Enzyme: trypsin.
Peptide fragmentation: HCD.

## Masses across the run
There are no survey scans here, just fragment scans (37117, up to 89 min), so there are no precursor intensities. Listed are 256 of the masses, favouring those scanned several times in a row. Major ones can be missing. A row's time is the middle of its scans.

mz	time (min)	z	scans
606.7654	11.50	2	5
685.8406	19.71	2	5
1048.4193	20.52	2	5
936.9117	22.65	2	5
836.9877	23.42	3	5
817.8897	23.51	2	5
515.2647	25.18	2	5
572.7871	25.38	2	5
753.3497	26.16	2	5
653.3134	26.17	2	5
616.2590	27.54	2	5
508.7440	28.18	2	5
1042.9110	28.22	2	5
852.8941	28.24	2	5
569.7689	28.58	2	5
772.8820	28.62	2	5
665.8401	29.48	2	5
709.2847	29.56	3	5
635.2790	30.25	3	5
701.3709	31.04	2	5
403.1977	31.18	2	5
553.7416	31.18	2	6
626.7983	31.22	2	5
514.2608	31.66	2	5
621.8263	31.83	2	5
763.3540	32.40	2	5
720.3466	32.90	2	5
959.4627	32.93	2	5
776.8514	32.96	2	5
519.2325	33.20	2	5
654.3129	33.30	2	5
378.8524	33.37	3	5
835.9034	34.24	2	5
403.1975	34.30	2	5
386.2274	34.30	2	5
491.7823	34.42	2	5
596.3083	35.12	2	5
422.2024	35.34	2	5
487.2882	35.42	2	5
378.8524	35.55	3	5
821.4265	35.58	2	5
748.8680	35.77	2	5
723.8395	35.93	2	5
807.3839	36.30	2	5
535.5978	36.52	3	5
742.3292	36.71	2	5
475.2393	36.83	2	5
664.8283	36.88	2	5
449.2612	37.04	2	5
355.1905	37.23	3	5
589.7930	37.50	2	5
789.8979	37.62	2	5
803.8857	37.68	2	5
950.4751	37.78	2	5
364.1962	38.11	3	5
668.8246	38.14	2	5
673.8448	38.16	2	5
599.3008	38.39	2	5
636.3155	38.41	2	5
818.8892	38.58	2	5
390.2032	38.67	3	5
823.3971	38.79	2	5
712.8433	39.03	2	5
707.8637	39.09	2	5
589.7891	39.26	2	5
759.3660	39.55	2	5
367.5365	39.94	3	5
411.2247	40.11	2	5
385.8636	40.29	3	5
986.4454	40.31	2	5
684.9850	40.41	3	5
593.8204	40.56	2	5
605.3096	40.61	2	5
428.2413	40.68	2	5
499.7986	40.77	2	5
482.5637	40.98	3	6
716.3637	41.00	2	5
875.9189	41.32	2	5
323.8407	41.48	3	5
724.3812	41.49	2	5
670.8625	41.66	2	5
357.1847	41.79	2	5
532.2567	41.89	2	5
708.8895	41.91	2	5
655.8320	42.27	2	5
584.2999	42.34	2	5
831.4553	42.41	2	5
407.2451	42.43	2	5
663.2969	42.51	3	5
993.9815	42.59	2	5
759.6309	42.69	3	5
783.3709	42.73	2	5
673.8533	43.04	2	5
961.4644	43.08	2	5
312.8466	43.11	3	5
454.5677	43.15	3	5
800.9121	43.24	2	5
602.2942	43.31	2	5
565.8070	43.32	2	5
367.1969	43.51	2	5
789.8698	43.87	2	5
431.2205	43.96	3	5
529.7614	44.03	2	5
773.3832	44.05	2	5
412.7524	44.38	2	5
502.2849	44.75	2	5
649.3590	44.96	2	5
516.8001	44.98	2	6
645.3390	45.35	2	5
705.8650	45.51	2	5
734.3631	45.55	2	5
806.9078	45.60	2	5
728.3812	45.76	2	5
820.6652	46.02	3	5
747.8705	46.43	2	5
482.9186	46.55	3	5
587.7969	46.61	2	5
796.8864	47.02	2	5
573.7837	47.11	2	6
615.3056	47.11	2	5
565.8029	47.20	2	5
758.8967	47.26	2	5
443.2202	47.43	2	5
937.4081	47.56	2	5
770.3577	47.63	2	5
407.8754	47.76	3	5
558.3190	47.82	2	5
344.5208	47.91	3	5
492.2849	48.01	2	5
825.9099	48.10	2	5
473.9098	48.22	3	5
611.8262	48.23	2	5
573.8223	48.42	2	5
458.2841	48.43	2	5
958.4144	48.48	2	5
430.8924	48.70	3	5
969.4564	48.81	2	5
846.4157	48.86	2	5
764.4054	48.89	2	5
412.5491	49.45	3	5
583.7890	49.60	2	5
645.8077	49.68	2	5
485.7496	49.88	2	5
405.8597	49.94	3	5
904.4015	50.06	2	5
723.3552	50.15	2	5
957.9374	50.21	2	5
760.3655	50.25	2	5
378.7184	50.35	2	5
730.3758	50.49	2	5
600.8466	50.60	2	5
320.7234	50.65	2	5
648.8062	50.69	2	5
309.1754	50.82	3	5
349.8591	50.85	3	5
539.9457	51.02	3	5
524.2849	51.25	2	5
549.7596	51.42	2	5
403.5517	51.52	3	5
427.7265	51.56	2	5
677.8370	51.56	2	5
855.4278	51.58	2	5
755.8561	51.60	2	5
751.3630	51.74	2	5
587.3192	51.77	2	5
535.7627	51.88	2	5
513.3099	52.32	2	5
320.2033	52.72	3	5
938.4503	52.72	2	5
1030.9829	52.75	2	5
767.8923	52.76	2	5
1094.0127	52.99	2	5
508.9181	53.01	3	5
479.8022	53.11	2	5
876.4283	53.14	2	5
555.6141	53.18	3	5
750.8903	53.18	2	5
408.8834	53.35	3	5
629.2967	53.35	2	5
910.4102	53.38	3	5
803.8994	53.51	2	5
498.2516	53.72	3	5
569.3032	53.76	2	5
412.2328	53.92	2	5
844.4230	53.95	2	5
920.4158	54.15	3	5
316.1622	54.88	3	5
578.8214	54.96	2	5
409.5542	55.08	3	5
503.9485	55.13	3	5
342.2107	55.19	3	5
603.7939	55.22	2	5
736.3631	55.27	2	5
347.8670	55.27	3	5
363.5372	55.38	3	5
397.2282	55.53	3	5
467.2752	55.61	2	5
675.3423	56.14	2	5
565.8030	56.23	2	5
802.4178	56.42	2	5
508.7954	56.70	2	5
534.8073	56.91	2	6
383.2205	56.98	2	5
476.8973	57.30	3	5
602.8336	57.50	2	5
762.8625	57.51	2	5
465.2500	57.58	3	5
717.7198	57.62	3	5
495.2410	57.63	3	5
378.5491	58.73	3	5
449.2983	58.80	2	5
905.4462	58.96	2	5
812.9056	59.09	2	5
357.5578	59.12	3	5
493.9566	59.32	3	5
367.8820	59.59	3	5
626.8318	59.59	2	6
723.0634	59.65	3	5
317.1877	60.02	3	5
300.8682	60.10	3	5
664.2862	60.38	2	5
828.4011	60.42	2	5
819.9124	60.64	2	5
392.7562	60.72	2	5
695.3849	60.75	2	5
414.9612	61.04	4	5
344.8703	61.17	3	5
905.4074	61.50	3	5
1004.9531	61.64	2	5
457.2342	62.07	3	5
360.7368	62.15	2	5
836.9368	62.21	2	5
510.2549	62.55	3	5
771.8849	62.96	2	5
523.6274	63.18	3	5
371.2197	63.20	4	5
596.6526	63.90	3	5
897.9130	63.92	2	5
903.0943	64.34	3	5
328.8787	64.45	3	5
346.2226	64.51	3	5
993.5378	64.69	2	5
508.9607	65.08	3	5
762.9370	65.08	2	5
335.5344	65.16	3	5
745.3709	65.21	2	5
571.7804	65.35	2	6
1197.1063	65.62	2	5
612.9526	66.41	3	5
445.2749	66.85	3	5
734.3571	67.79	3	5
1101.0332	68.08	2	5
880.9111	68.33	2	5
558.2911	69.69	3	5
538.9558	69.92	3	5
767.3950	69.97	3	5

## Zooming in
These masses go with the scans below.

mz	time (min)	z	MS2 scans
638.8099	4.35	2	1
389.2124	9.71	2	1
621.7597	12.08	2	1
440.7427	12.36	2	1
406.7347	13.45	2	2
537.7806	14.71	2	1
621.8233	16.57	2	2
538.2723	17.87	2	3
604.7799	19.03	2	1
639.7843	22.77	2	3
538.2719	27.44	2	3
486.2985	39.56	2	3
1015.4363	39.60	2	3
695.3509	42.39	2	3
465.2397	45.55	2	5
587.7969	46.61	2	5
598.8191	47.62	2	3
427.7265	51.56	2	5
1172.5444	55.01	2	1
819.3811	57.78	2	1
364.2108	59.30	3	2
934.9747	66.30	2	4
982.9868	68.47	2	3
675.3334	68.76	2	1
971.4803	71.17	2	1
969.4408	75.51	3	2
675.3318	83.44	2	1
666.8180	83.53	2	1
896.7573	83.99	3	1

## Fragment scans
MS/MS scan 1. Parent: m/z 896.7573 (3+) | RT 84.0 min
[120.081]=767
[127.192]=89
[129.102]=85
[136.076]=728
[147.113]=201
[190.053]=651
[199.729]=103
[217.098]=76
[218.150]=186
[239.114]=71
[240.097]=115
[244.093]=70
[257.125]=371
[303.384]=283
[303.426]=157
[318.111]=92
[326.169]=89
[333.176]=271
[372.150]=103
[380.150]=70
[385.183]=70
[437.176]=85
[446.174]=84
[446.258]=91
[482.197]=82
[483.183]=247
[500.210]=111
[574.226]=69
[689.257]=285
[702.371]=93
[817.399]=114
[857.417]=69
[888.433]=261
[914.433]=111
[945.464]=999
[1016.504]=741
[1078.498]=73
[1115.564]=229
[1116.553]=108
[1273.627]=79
First choice: no confident match

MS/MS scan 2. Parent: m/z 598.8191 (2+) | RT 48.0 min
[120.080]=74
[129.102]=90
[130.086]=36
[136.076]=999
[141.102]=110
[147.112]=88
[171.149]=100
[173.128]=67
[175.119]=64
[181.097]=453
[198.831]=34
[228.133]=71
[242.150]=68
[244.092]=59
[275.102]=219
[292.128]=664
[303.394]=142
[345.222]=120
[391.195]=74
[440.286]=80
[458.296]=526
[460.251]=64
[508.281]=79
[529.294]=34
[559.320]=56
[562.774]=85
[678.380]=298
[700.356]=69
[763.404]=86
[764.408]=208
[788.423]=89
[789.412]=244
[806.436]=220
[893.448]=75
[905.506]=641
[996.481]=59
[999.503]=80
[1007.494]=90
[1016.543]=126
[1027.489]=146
First choice: YQVQGYPTLK
Match confidence: almost certain, 99%
Peak assignments: 147.112 = y1; 458.296 = y4; 678.380 = y6; 806.436 = y7; 905.506 = y8; 292.128 = b2; 391.195 = b3; 129.102 = y1-H2O; 130.086 = y1-NH3; 440.286 = y4-H2O; 788.423 = y7-H2O; 789.412 = y7-NH3; 1016.543 = y9-NH3; 508.281 = y9-H2O++; 275.102 = b2-NH3; 228.133 = QV internal; 136.076 = imm Y

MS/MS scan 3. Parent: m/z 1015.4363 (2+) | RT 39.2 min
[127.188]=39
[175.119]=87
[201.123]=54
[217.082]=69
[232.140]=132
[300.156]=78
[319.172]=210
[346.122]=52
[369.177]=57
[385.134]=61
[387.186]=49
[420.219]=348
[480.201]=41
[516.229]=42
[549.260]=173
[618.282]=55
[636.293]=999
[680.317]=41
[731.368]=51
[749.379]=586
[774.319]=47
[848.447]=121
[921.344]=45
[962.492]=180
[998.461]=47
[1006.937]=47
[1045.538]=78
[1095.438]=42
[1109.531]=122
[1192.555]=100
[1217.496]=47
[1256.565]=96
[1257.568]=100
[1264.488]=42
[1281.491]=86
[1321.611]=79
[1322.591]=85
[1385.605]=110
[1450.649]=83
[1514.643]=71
First choice: ADLSEEEM[+15.9949]M[+15.9949]NVISETSGR
Match confidence: almost certain, 99%
Peak assignments: 175.119 = y1; 232.140 = y2; 319.172 = y3; 420.219 = y4; 549.260 = y5; 636.293 = y6; 749.379 = y7; 848.447 = y8; 962.492 = y9; 1109.531 = y10; 1256.565 = y11; 1385.605 = y12; 1514.643 = y13; 300.156 = b3; 387.186 = b4; 516.229 = b5; 774.319 = b7; 921.344 = b8; 1281.491 = b11; 618.282 = y6-H2O; 731.368 = y7-H2O; 1192.555 = y11-CH4SO; 1321.611 = y12-CH4SO; 1450.649 = y13-CH4SO; 369.177 = b4-H2O; 1217.496 = b11-CH4SO; 1264.488 = b11-NH3; 1006.937 = p-NH3++; 201.123 = LS internal; 217.082 = SE internal; 346.122 = SEE internal; 1257.568 = y11 M+1

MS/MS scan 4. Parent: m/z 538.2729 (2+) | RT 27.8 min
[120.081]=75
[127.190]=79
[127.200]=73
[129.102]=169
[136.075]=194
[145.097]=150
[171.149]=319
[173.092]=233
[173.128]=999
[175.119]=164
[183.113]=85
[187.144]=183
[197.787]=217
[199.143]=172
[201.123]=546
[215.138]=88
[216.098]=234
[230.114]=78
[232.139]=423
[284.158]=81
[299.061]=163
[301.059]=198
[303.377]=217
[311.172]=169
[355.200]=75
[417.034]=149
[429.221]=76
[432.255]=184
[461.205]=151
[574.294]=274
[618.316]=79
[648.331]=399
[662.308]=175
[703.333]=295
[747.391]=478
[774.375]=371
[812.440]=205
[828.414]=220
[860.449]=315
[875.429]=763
First choice: SLTAEINN[+0.9840]GR
Match confidence: almost certain, 98%
Peak assignments: 175.119 = y1; 232.139 = y2; 461.205 = y4; 574.294 = y5; 703.333 = y6; 774.375 = y7; 875.429 = y8; 201.123 = b2; 183.113 = b2-H2O; 284.158 = b3-H2O; 355.200 = b4-H2O; 173.128 = a2; 145.097 = TA-CO internal; 173.092 = TA internal; 187.144 = LT-CO internal; 215.138 = LT internal

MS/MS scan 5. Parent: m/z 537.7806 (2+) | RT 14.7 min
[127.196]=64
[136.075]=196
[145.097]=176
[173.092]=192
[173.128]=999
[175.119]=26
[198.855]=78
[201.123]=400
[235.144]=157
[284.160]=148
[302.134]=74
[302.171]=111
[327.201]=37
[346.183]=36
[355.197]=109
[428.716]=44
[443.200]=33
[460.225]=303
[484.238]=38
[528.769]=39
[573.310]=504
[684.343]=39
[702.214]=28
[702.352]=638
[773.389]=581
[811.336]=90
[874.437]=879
Compared with scan 4, the neutral mass is about 0.98 Da lighter. Recurring here: scan 4's b2 and y1. Shifted by that mass: scan 4's y4 to 460.225, y5 to 573.310, y6 to 702.352, y7 to 773.389, y8 to 874.437.
First choice: SLTAEINNGR
Match confidence: almost certain, 99%
Peak assignments: 175.119 = y1; 346.183 = y3; 460.225 = y4; 573.310 = y5; 702.352 = y6; 773.389 = y7; 874.437 = y8; 201.123 = b2; 302.171 = b3; 443.200 = y4-NH3; 684.343 = y6-H2O; 428.716 = y8-H2O++; 284.160 = b3-H2O; 355.197 = b4-H2O; 484.238 = b5-H2O; 173.128 = a2; 528.769 = p-H2O++; 145.097 = TA-CO internal; 173.092 = TA internal; 302.134 = TAE internal

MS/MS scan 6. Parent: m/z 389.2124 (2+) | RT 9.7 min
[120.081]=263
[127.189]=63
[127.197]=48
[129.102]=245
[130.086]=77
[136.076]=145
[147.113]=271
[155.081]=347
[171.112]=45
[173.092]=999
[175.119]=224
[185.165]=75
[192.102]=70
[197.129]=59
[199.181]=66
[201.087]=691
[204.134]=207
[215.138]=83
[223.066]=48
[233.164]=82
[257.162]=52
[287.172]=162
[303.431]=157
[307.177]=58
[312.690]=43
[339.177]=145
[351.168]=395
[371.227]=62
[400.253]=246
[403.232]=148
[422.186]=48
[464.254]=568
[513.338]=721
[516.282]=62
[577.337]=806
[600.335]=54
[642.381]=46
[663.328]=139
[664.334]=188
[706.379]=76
First choice: AEILM[+15.9949]GK
Match confidence: almost certain, 99%
Peak assignments: 147.113 = y1; 204.134 = y2; 351.168 = y3; 464.254 = y4; 577.337 = y5; 706.379 = y6; 201.087 = b2; 129.102 = y1-H2O; 130.086 = y1-NH3; 287.172 = y3-CH4SO; 400.253 = y4-CH4SO; 513.338 = y5-CH4SO; 642.381 = y6-CH4SO; 173.092 = a2

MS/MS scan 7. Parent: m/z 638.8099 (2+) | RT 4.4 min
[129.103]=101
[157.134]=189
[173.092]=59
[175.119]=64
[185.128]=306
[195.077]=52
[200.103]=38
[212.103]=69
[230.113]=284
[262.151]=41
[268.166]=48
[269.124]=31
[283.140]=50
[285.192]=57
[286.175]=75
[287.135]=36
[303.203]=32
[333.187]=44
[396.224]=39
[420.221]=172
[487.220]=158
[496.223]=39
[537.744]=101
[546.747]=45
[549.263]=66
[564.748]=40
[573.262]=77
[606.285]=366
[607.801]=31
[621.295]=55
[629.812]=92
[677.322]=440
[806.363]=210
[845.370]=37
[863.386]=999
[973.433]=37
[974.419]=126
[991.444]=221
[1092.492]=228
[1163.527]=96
First choice: IATQGEAGESASR
Match confidence: almost certain, 99%
Peak assignments: 175.119 = y1; 262.151 = y2; 333.187 = y3; 420.221 = y4; 549.263 = y5; 606.285 = y6; 677.322 = y7; 806.363 = y8; 863.386 = y9; 991.444 = y10; 496.223 = y10++; 1092.492 = y11; 546.747 = y11++; 1163.527 = y12; 185.128 = b2; 286.175 = b3; 845.370 = y9-H2O; 973.433 = y10-H2O; 974.419 = y10-NH3; 487.220 = y10-H2O++; 537.744 = y11-H2O++; 573.262 = y12-H2O++; 268.166 = b3-H2O; 396.224 = b4-H2O; 157.134 = a2; 173.092 = AT internal; 212.103 = TQ-H2O internal; 230.113 = TQ internal; 269.124 = TQG-H2O internal; 287.135 = TQG internal

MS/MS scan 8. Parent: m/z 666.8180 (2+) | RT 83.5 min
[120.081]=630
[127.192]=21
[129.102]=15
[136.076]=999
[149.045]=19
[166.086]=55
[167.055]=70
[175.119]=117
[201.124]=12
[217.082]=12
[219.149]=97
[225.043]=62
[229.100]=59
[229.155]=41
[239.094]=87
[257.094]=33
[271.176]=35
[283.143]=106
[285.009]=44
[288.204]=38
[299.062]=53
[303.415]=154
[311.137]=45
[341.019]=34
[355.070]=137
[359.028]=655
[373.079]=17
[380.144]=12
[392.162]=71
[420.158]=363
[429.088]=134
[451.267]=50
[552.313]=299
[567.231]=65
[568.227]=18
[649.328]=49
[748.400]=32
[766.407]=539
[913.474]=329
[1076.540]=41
First choice: C[+39.9949]LYFVDTYIR
Match confidence: more likely than not, 75%
Lower-ranked matches: something unlisted (less likely, 25%)
Peak assignments: 175.119 = y1; 288.204 = y2; 451.267 = y3; 552.313 = y4; 766.407 = y6; 913.474 = y7; 1076.540 = y8; 257.094 = b2; 420.158 = b3; 567.231 = b4; 271.176 = y2-NH3; 649.328 = y5-H2O; 748.400 = y6-H2O; 229.100 = a2; 392.162 = a3; 217.082 = DT internal; 283.143 = YF-CO internal; 311.137 = YF internal; 380.144 = DTY internal; 120.081 = imm F; 136.076 = imm Y

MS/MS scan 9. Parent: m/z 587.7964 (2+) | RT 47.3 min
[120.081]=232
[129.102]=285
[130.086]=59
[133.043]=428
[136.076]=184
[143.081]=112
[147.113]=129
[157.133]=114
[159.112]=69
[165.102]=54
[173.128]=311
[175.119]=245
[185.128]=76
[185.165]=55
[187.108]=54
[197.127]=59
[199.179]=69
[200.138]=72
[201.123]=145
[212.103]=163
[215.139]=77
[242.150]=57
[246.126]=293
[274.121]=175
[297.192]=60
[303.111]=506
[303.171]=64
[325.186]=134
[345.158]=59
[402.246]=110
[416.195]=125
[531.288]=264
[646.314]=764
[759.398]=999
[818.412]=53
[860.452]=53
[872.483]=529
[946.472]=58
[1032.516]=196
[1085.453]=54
First choice: AAC[+57.0215]LIDEVQR
Match confidence: almost certain, 99%
Peak assignments: 175.119 = y1; 402.246 = y3; 531.288 = y4; 646.314 = y5; 759.398 = y6; 872.483 = y7; 1032.516 = y8; 143.081 = b2; 303.111 = b3; 416.195 = b4; 246.126 = C[+57.0215]L-CO internal; 274.121 = C[+57.0215]L internal; 345.158 = AC[+57.0215]L internal; 133.043 = imm C(cam)

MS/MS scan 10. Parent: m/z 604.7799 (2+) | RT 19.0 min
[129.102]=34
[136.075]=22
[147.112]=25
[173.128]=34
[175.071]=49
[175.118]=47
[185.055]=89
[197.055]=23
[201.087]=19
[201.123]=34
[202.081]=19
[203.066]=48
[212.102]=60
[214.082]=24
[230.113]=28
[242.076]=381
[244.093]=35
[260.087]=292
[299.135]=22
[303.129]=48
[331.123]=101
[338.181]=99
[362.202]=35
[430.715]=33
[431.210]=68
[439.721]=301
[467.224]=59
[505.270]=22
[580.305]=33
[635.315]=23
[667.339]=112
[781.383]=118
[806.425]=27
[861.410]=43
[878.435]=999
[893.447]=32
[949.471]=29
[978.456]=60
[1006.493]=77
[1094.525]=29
First choice: DSGAPNSLEYR
Match confidence: almost certain, 99%
Peak assignments: 175.118 = y1; 338.181 = y2; 467.224 = y3; 580.305 = y4; 667.339 = y5; 781.383 = y6; 878.435 = y7; 439.721 = y7++; 949.471 = y8; 1006.493 = y9; 203.066 = b2; 260.087 = b3; 331.123 = b4; 861.410 = y7-NH3; 430.715 = y7-H2O++; 431.210 = y7-NH3++; 185.055 = b2-H2O; 242.076 = b3-H2O; 175.071 = a2; 303.129 = a4; 173.128 = SL-CO internal; 201.123 = SL internal; 202.081 = NS internal; 212.102 = PN internal; 299.135 = PNS internal; 136.075 = imm Y

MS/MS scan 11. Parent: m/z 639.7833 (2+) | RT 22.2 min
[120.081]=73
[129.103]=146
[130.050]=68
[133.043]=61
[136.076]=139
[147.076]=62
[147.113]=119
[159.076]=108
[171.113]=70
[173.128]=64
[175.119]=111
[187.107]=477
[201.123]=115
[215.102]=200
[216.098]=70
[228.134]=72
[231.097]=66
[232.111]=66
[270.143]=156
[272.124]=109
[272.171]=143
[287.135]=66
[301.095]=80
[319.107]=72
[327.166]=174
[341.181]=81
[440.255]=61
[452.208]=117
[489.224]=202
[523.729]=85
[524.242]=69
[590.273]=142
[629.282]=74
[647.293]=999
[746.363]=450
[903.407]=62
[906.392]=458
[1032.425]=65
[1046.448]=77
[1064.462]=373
First choice: DVGTC[+57.0215]VGTGC[+57.0215]PR
Match confidence: almost certain, 99%
Peak assignments: 175.119 = y1; 272.171 = y2; 489.224 = y4; 590.273 = y5; 647.293 = y6; 746.363 = y7; 906.392 = y8; 1064.462 = y10; 215.102 = b2; 272.124 = b3; 629.282 = y6-H2O; 1046.448 = y10-H2O; 523.729 = y10-H2O++; 187.107 = a2; 159.076 = GT internal; 216.098 = GTG internal; 301.095 = GTC[+57.0215]-H2O internal; 319.107 = GTC[+57.0215] internal; 133.043 = imm C(cam)

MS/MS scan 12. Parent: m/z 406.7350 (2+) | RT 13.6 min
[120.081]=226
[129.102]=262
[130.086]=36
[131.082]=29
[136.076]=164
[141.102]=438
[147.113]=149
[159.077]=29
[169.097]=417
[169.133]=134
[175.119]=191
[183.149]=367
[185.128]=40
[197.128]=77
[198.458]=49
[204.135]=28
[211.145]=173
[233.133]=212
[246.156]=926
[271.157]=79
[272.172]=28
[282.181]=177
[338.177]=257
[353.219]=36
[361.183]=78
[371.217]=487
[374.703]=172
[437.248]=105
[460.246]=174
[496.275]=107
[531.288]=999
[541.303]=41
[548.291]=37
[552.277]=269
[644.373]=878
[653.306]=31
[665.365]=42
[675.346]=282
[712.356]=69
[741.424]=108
First choice: APLAVDAR
Match confidence: almost certain, 99%
Peak assignments: 175.119 = y1; 246.156 = y2; 361.183 = y3; 460.246 = y4; 531.288 = y5; 644.373 = y6; 741.424 = y7; 371.217 = y7++; 169.097 = b2; 282.181 = b3; 353.219 = b4; 141.102 = a2; 183.149 = PL-CO internal; 185.128 = LA internal; 211.145 = PL internal; 496.275 = PLAVD internal

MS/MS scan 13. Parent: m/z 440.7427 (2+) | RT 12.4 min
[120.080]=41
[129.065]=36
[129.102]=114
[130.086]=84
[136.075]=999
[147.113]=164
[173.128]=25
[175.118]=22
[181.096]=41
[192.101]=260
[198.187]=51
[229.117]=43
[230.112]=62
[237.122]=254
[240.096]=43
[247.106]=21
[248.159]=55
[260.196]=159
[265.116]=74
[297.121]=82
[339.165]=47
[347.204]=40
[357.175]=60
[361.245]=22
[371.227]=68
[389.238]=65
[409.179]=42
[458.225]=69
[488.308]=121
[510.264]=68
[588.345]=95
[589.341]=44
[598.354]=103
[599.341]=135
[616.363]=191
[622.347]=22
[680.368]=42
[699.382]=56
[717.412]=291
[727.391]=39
First choice: YTQVEIK
Match confidence: almost certain, 99%
Peak assignments: 147.113 = y1; 260.196 = y2; 389.238 = y3; 488.308 = y4; 616.363 = y5; 717.412 = y6; 265.116 = b2; 129.102 = y1-H2O; 130.086 = y1-NH3; 371.227 = y3-H2O; 598.354 = y5-H2O; 599.341 = y5-NH3; 247.106 = b2-H2O; 237.122 = a2; 229.117 = VE internal; 230.112 = TQ internal; 339.165 = QVE-H2O internal; 357.175 = QVE internal; 458.225 = TQVE internal; 136.075 = imm Y

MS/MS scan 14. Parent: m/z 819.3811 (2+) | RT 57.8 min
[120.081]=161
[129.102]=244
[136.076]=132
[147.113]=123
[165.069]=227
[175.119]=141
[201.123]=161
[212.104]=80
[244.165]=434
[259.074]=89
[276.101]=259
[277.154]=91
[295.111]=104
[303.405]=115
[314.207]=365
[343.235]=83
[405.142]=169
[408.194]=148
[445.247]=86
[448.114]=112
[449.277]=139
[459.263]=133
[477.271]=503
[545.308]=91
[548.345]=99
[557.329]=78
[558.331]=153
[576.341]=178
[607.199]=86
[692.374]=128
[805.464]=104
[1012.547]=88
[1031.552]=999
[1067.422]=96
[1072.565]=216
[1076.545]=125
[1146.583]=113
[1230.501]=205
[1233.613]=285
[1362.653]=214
First choice: M[+15.9949]QESDPELFEQLR
Match confidence: almost certain, 99%
Peak assignments: 175.119 = y1; 545.308 = y4; 692.374 = y5; 805.464 = y6; 1031.552 = y8; 1146.583 = y9; 1233.613 = y10; 1362.653 = y11; 276.101 = b2; 405.142 = b3; 607.199 = b5; 212.104 = b2-CH4SO; 259.074 = b2-NH3; 120.081 = imm F

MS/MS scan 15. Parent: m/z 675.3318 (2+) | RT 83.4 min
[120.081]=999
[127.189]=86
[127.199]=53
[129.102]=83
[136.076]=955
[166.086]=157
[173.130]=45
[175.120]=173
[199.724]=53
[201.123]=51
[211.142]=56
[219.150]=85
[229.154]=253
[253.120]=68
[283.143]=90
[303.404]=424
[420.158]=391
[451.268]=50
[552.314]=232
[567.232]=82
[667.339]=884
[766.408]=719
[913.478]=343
First choice: C[+57.0215]LYFVDTYIR
Match confidence: almost certain, 99%
Peak assignments: 175.120 = y1; 451.268 = y3; 552.314 = y4; 667.339 = y5; 766.408 = y6; 913.478 = y7; 120.081 = imm F; 136.076 = imm Y

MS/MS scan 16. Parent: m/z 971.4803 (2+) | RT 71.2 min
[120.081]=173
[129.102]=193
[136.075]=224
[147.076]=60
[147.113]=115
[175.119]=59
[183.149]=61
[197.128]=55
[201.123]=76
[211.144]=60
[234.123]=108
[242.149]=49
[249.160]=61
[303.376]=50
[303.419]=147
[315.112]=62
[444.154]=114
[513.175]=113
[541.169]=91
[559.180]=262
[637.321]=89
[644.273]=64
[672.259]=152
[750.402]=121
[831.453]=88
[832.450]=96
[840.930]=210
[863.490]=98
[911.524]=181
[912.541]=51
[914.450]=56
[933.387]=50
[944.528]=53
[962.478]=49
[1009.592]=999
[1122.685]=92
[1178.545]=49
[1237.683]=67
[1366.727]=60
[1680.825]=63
First choice: NFPGC[+57.0215]EDIPPDVVEIIK
Match confidence: highly likely, 90%
Peak assignments: 147.113 = y1; 912.541 = y8; 1009.592 = y9; 1122.685 = y10; 1237.683 = y11; 1366.727 = y12; 1680.825 = y15; 840.930 = y15++; 914.450 = y16++; 933.387 = b8; 129.102 = y1-H2O; 234.123 = a2; 962.478 = p-H2O++; 183.149 = IP-CO internal; 211.144 = IP internal; 315.112 = PGC[+57.0215] internal; 444.154 = PGC[+57.0215]E internal; 559.180 = PGC[+57.0215]ED internal; 637.321 = PPDVVE internal; 120.081 = imm F

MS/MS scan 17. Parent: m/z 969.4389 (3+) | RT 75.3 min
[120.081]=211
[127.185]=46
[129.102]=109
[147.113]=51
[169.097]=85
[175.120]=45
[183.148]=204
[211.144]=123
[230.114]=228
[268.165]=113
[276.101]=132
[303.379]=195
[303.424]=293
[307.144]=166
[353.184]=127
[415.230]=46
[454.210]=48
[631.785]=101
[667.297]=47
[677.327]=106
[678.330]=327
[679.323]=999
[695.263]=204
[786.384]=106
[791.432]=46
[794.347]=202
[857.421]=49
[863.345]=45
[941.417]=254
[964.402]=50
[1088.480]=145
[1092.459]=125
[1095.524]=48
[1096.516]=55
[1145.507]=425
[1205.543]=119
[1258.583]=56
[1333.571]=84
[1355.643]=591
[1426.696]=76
First choice: GGGSSSFDPATQIGAM[+15.9949]APLGFFDPAGFC[+57.0215]K
Match confidence: almost certain, 99%
Peak assignments: 147.113 = y1; 307.144 = y2; 454.210 = y3; 679.323 = y6; 794.347 = y7; 941.417 = y8; 1088.480 = y9; 1145.507 = y10; 1258.583 = y11; 1355.643 = y12; 678.330 = y12++; 1426.696 = y13; 695.263 = b8; 863.345 = b10; 964.402 = b11; 1092.459 = b12; 1205.543 = b13; 129.102 = y1-H2O; 169.097 = PA internal; 183.148 = PL-CO internal; 211.144 = PL internal; 230.114 = TQ internal; 268.165 = PLG internal; 276.101 = GAM[+15.9949] internal; 415.230 = PLGF internal; 677.327 = PLGFFD internal; 120.081 = imm F

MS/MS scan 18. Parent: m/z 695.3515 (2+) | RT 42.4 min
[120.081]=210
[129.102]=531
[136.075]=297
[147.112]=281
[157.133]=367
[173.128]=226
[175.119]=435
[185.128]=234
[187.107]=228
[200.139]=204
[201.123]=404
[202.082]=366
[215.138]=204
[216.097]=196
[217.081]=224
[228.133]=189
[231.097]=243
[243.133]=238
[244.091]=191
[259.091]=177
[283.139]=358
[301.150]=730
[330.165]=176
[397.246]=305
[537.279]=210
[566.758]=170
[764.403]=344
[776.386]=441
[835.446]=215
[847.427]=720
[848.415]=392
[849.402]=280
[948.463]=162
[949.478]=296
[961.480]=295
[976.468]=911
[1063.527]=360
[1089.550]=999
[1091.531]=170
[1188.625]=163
First choice: NSVLEASNEASLR
Match confidence: almost certain, 99%
Peak assignments: 175.119 = y1; 776.386 = y7; 847.427 = y8; 976.468 = y9; 1089.550 = y10; 1188.625 = y11; 202.082 = b2; 301.150 = b3; 283.139 = b3-H2O

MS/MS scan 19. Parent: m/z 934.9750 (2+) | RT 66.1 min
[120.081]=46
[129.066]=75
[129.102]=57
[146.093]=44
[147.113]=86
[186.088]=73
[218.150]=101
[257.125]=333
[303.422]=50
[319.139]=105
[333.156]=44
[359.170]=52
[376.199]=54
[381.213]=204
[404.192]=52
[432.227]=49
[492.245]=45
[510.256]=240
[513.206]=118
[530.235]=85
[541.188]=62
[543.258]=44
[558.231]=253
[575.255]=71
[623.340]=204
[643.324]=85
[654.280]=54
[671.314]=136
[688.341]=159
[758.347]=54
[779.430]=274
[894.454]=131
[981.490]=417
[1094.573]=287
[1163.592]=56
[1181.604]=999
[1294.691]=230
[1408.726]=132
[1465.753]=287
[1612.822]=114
First choice: AGQFGNISLSDGVIEYAK
Match confidence: almost certain, 99%
Peak assignments: 147.113 = y1; 218.150 = y2; 381.213 = y3; 510.256 = y4; 623.340 = y5; 779.430 = y7; 894.454 = y8; 981.490 = y9; 1094.573 = y10; 1181.604 = y11; 1294.691 = y12; 1408.726 = y13; 1465.753 = y14; 1612.822 = y15; 129.066 = b2; 257.125 = b3; 404.192 = b4; 575.255 = b6; 688.341 = b7; 129.102 = y1-H2O; 492.245 = y4-H2O; 1163.592 = y11-H2O; 558.231 = b6-NH3; 671.314 = b7-NH3; 758.347 = b8-NH3; 376.199 = a4; 186.088 = GQ internal; 319.139 = FGN internal; 333.156 = GQF internal; 432.227 = FGNI internal; 120.081 = imm F

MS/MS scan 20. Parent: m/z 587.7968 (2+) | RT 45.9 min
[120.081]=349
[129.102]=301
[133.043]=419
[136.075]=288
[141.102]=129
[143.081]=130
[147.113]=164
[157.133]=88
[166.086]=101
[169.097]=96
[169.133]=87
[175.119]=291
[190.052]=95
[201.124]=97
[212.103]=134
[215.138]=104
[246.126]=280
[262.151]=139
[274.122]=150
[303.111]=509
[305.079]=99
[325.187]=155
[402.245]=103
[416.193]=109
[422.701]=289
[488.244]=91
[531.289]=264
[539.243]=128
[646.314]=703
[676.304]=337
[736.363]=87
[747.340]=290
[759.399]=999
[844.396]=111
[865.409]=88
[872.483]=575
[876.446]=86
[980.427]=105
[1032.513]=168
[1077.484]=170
The same precursor as scan 9. Recurring here: that scan's b4, y1, y3, y4, y5, y6, y7 and y8.
First choice: AAC[+57.0215]LIDEVQR
Match confidence: almost certain, 99%
Peak assignments: 175.119 = y1; 402.245 = y3; 531.289 = y4; 646.314 = y5; 759.399 = y6; 872.483 = y7; 1032.513 = y8; 143.081 = b2; 303.111 = b3; 416.193 = b4; 246.126 = C[+57.0215]L-CO internal; 274.122 = C[+57.0215]L internal; 133.043 = imm C(cam)

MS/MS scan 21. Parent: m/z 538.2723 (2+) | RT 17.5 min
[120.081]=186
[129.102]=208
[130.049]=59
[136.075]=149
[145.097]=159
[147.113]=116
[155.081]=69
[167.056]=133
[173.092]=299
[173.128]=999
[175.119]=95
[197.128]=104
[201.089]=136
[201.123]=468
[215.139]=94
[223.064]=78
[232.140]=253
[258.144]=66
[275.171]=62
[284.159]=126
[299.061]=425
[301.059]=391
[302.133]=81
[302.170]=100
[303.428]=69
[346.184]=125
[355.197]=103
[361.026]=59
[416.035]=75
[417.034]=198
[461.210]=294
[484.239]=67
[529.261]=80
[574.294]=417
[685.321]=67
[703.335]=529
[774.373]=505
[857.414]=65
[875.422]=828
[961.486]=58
The same precursor as scan 4, but 10 min earlier. A modification may sit on another residue here, which would move the fragments between the two sites. The peaks in common include scan 4's b2, y1, y2, y4, y5, y6, y7 and y8.
First choice: SLTAEIN[+0.9840]NGR
Match confidence: more likely than not, 75%
Lower-ranked matches: SLTAEINN[+0.9840]GR (less likely, 25%)
The doubt is over which residue is modified.
Peak assignments, assuming the first: 175.119 = y1; 232.140 = y2; 346.184 = y3; 461.210 = y4; 574.294 = y5; 703.335 = y6; 774.373 = y7; 875.422 = y8; 201.123 = b2; 302.170 = b3; 685.321 = y6-H2O; 857.414 = y8-H2O; 284.159 = b3-H2O; 355.197 = b4-H2O; 484.239 = b5-H2O; 173.128 = a2; 529.261 = p-H2O++; 145.097 = TA-CO internal; 155.081 = TA-H2O internal; 173.092 = TA internal; 197.128 = LT-H2O internal; 201.089 = AE internal; 215.139 = LT internal; 302.133 = TAE internal

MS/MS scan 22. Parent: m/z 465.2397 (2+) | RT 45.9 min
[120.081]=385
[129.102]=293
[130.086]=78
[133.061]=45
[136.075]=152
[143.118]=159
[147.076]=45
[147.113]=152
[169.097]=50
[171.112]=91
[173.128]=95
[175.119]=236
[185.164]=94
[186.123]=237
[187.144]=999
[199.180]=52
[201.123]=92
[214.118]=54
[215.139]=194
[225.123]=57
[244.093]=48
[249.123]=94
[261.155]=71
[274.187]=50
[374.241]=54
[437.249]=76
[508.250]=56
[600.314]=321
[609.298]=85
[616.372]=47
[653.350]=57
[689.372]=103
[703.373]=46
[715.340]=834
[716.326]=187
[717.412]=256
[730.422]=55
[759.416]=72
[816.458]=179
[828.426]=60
First choice: TLDYYVR
Match confidence: almost certain, 99%
Peak assignments: 175.119 = y1; 274.187 = y2; 437.249 = y3; 600.314 = y4; 715.340 = y5; 828.426 = y6; 215.139 = b2; 187.144 = a2; 136.075 = imm Y

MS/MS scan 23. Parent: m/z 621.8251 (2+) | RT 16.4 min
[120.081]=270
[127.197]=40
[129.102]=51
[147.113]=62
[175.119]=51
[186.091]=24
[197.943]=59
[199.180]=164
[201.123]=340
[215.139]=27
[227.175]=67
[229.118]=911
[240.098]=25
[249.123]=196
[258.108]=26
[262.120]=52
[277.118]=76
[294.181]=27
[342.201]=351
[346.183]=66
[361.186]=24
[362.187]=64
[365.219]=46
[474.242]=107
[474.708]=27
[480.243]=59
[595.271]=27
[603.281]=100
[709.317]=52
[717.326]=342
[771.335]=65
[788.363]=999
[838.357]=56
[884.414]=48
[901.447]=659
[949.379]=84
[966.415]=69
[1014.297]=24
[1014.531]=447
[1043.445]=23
First choice: VEIIANEQGNR
Match confidence: almost certain, 99%
Peak assignments: 175.119 = y1; 346.183 = y3; 474.242 = y4; 603.281 = y5; 717.326 = y6; 788.363 = y7; 901.447 = y8; 1014.531 = y9; 229.118 = b2; 342.201 = b3; 771.335 = y7-NH3; 884.414 = y8-NH3; 201.123 = a2; 199.180 = II-CO internal; 227.175 = II internal; 240.098 = EQ-H2O internal; 258.108 = EQ internal

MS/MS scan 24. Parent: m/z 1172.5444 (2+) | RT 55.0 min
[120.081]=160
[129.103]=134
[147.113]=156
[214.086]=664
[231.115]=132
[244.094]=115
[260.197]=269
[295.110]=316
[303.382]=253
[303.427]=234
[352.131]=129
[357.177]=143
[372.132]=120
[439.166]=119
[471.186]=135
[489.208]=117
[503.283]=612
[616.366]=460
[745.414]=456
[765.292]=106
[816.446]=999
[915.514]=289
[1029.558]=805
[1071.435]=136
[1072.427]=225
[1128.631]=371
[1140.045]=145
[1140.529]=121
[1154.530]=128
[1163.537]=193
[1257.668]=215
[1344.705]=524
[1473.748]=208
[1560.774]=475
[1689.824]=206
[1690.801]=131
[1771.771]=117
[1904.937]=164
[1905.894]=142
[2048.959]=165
First choice: FM[+15.9949]GSGGTESESEVNVAEINELK as its M+1 isotope
Match confidence: almost certain, 99%
Peak assignments: 147.113 = y1; 260.197 = y2; 503.283 = y4; 616.366 = y5; 745.414 = y6; 816.446 = y7; 915.514 = y8; 1029.558 = y9; 1128.631 = y10; 1257.668 = y11; 1344.705 = y12; 1473.748 = y13; 1560.774 = y14; 1689.824 = y15; 2048.959 = y20; 295.110 = b2; 352.131 = b3; 439.166 = b4; 129.103 = y1-H2O; 231.115 = b2-CH4SO; 489.208 = b6-CH4SO; 765.292 = b8-H2O; 1140.045 = p-CH4SO++; 244.094 = NE internal; 357.177 = EIN internal; 120.081 = imm F

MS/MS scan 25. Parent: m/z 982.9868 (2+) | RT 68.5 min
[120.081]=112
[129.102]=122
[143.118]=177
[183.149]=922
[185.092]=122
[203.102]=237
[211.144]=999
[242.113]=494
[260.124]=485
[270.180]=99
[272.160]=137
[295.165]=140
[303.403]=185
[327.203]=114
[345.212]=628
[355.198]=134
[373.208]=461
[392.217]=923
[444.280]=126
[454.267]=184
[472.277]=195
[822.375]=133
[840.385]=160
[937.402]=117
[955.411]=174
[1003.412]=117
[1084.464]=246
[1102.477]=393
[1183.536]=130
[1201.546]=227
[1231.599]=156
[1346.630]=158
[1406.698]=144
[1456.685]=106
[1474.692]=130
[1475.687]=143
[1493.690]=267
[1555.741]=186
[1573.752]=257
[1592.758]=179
First choice: TTGIVFDSGDGVSHTVPIY
Match confidence: almost certain, 99%
Peak assignments: 295.165 = y2; 392.217 = y3; 1231.599 = y12; 1346.630 = y13; 1493.690 = y14; 1592.758 = y15; 203.102 = b2; 260.124 = b3; 373.208 = b4; 472.277 = b5; 1474.692 = b15; 1573.752 = b16; 1475.687 = y14-H2O; 185.092 = b2-H2O; 242.113 = b3-H2O; 355.198 = b4-H2O; 454.267 = b5-H2O; 1555.741 = b16-H2O; 345.212 = a4; 444.280 = a5; 183.149 = PI-CO internal; 211.144 = PI internal; 270.180 = GIV internal; 272.160 = TGI internal; 120.081 = imm F

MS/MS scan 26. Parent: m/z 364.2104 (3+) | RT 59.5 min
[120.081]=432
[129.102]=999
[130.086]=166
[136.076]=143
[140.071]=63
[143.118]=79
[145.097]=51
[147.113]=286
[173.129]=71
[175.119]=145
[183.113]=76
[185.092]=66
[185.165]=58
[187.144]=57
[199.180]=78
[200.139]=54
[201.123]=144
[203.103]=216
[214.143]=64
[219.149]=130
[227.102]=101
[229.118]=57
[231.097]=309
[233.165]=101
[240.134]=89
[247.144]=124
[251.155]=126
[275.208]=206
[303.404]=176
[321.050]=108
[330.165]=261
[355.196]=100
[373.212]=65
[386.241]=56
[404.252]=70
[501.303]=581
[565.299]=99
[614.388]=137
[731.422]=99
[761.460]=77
First choice: TEVFIPEKK
Match confidence: almost certain, 99%
Peak assignments: 147.113 = y1; 275.208 = y2; 404.252 = y3; 501.303 = y4; 251.155 = y4++; 614.388 = y5; 761.460 = y6; 231.097 = b2; 330.165 = b3; 129.102 = y1-H2O; 130.086 = y1-NH3; 386.241 = y3-H2O; 203.103 = a2; 201.123 = EV-CO internal; 219.149 = VF-CO internal; 227.102 = PE internal; 229.118 = EV internal; 247.144 = VF internal; 355.196 = PEK internal; 120.081 = imm F

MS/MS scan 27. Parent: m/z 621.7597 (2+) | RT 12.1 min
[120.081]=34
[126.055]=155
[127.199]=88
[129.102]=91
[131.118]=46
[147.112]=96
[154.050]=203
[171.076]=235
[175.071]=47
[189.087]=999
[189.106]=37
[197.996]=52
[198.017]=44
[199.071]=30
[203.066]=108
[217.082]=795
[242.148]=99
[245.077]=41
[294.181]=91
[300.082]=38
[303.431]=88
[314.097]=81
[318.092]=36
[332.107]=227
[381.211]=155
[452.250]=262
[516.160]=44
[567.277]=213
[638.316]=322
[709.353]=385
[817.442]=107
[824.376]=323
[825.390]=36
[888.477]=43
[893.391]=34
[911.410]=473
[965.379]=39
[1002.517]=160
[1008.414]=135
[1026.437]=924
First choice: SEDSDAADASFK
Match confidence: almost certain, 99%
Peak assignments: 147.112 = y1; 294.181 = y2; 381.211 = y3; 452.250 = y4; 567.277 = y5; 638.316 = y6; 709.353 = y7; 824.376 = y8; 911.410 = y9; 1026.437 = y10; 217.082 = b2; 332.107 = b3; 129.102 = y1-H2O; 893.391 = y9-H2O; 199.071 = b2-H2O; 314.097 = b3-H2O; 516.160 = b5-H2O; 189.087 = a2; 175.071 = DS-CO internal; 203.066 = DS internal; 245.077 = ED internal; 300.082 = DSD-H2O internal; 318.092 = DSD internal; 120.081 = imm F

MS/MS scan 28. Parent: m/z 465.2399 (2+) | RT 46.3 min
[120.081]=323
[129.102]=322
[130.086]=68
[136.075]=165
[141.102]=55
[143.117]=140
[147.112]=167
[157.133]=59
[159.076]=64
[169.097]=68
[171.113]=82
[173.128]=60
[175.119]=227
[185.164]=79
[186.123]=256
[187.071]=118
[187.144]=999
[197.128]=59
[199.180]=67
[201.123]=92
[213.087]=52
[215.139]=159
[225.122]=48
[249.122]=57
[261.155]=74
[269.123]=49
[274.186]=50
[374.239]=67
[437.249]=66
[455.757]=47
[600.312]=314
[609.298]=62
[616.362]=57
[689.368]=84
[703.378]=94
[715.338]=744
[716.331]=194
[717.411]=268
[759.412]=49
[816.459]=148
The same precursor as scan 22 and at about the same time. The peaks in common include that scan's b2, y1, y2, y3, y4 and y5.
First choice: TLDYYVR
Match confidence: almost certain, 99%
Peak assignments: 175.119 = y1; 274.186 = y2; 437.249 = y3; 600.312 = y4; 715.338 = y5; 215.139 = b2; 197.128 = b2-H2O; 187.144 = a2; 136.075 = imm Y

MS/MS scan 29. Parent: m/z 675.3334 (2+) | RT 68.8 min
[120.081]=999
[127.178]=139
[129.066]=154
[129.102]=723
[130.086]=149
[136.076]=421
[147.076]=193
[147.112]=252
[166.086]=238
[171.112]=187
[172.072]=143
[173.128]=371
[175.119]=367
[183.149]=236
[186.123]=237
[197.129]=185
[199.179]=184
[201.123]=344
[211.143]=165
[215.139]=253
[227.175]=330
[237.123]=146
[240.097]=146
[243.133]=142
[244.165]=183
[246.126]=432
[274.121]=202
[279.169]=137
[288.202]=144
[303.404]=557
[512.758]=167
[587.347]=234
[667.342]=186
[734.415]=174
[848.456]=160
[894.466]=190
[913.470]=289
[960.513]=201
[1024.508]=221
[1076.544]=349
Same precursor as scan 15, but 15 min earlier. Shared peaks include scan 15's y1, y5 and y7.
First choice: C[+57.0215]LYFVDTYIR
Match confidence: almost certain, 99%
Peak assignments: 175.119 = y1; 288.202 = y2; 667.342 = y5; 913.470 = y7; 1076.544 = y8; 274.121 = b2; 246.126 = a2; 120.081 = imm F; 136.076 = imm Y

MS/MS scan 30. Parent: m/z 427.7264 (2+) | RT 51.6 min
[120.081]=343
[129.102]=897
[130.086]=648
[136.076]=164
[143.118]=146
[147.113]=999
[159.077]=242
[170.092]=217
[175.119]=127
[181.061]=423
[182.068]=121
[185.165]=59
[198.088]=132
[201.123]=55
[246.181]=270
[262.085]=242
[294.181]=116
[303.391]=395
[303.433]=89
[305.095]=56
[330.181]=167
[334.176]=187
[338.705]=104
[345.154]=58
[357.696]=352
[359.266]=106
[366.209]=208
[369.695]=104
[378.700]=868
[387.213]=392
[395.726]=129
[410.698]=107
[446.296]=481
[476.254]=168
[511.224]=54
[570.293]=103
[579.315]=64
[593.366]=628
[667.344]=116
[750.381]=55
First choice: NM[+15.9949]FSLVK
Match confidence: almost certain, 99%
Peak assignments: 147.113 = y1; 246.181 = y2; 359.266 = y3; 446.296 = y4; 593.366 = y5; 262.085 = b2; 129.102 = y1-H2O; 130.086 = y1-NH3; 198.088 = b2-CH4SO; 345.154 = b3-CH4SO; 395.726 = p-CH4SO++; 120.081 = imm F

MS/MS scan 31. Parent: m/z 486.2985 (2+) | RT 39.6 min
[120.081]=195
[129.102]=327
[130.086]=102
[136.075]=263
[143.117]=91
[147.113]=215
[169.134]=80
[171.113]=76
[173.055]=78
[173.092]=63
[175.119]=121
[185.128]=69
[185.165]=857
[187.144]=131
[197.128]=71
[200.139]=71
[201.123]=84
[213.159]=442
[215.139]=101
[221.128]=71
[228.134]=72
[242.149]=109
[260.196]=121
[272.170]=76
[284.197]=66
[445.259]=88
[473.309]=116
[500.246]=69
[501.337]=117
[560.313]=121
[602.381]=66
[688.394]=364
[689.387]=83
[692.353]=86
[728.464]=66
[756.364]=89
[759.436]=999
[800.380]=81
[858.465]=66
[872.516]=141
First choice: no confident match

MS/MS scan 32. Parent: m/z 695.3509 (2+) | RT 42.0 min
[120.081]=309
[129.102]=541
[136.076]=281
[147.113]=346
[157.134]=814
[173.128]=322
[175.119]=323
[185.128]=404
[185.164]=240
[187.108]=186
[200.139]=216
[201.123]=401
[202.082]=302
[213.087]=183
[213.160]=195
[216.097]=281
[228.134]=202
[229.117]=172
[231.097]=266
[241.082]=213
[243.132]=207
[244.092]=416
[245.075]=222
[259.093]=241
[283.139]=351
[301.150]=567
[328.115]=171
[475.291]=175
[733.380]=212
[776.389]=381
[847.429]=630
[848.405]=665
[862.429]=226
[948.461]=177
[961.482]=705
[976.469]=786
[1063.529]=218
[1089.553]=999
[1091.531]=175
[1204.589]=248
The same precursor as scan 18 and at about the same time. Recurring here: scan 18's b2, b3, y1, y7, y8, y9 and y10.
First choice: NSVLEASNEASLR
Match confidence: almost certain, 99%
Peak assignments: 175.119 = y1; 776.389 = y7; 847.429 = y8; 976.469 = y9; 1089.553 = y10; 202.082 = b2; 301.150 = b3; 283.139 = b3-H2O

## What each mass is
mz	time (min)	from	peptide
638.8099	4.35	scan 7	IATQGEAGESASR
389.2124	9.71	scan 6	AEILM[+15.9949]GK
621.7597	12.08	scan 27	SEDSDAADASFK
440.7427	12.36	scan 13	YTQVEIK
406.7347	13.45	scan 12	APLAVDAR
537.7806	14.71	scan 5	SLTAEINNGR
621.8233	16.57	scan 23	VEIIANEQGNR
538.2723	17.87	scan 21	SLTAEIN[+0.9840]NGR (site uncertain)
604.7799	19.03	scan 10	DSGAPNSLEYR
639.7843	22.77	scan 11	DVGTC[+57.0215]VGTGC[+57.0215]PR
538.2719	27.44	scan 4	SLTAEINN[+0.9840]GR
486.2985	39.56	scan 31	no label
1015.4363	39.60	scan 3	ADLSEEEM[+15.9949]M[+15.9949]NVISETSGR
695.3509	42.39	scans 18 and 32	NSVLEASNEASLR
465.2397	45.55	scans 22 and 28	TLDYYVR
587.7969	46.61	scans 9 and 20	AAC[+57.0215]LIDEVQR
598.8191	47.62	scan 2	YQVQGYPTLK
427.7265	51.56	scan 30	NM[+15.9949]FSLVK
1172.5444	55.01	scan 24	FM[+15.9949]GSGGTESESEVNVAEINELK as its M+1 isotope
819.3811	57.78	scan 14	M[+15.9949]QESDPELFEQLR
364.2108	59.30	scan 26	TEVFIPEKK
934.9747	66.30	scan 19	AGQFGNISLSDGVIEYAK
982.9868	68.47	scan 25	TTGIVFDSGDGVSHTVPIY
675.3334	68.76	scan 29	C[+57.0215]LYFVDTYIR
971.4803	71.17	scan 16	NFPGC[+57.0215]EDIPPDVVEIIK
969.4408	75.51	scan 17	GGGSSSFDPATQIGAM[+15.9949]APLGFFDPAGFC[+57.0215]K
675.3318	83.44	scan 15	C[+57.0215]LYFVDTYIR
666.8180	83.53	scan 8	C[+39.9949]LYFVDTYIR (uncertain)
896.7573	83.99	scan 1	no label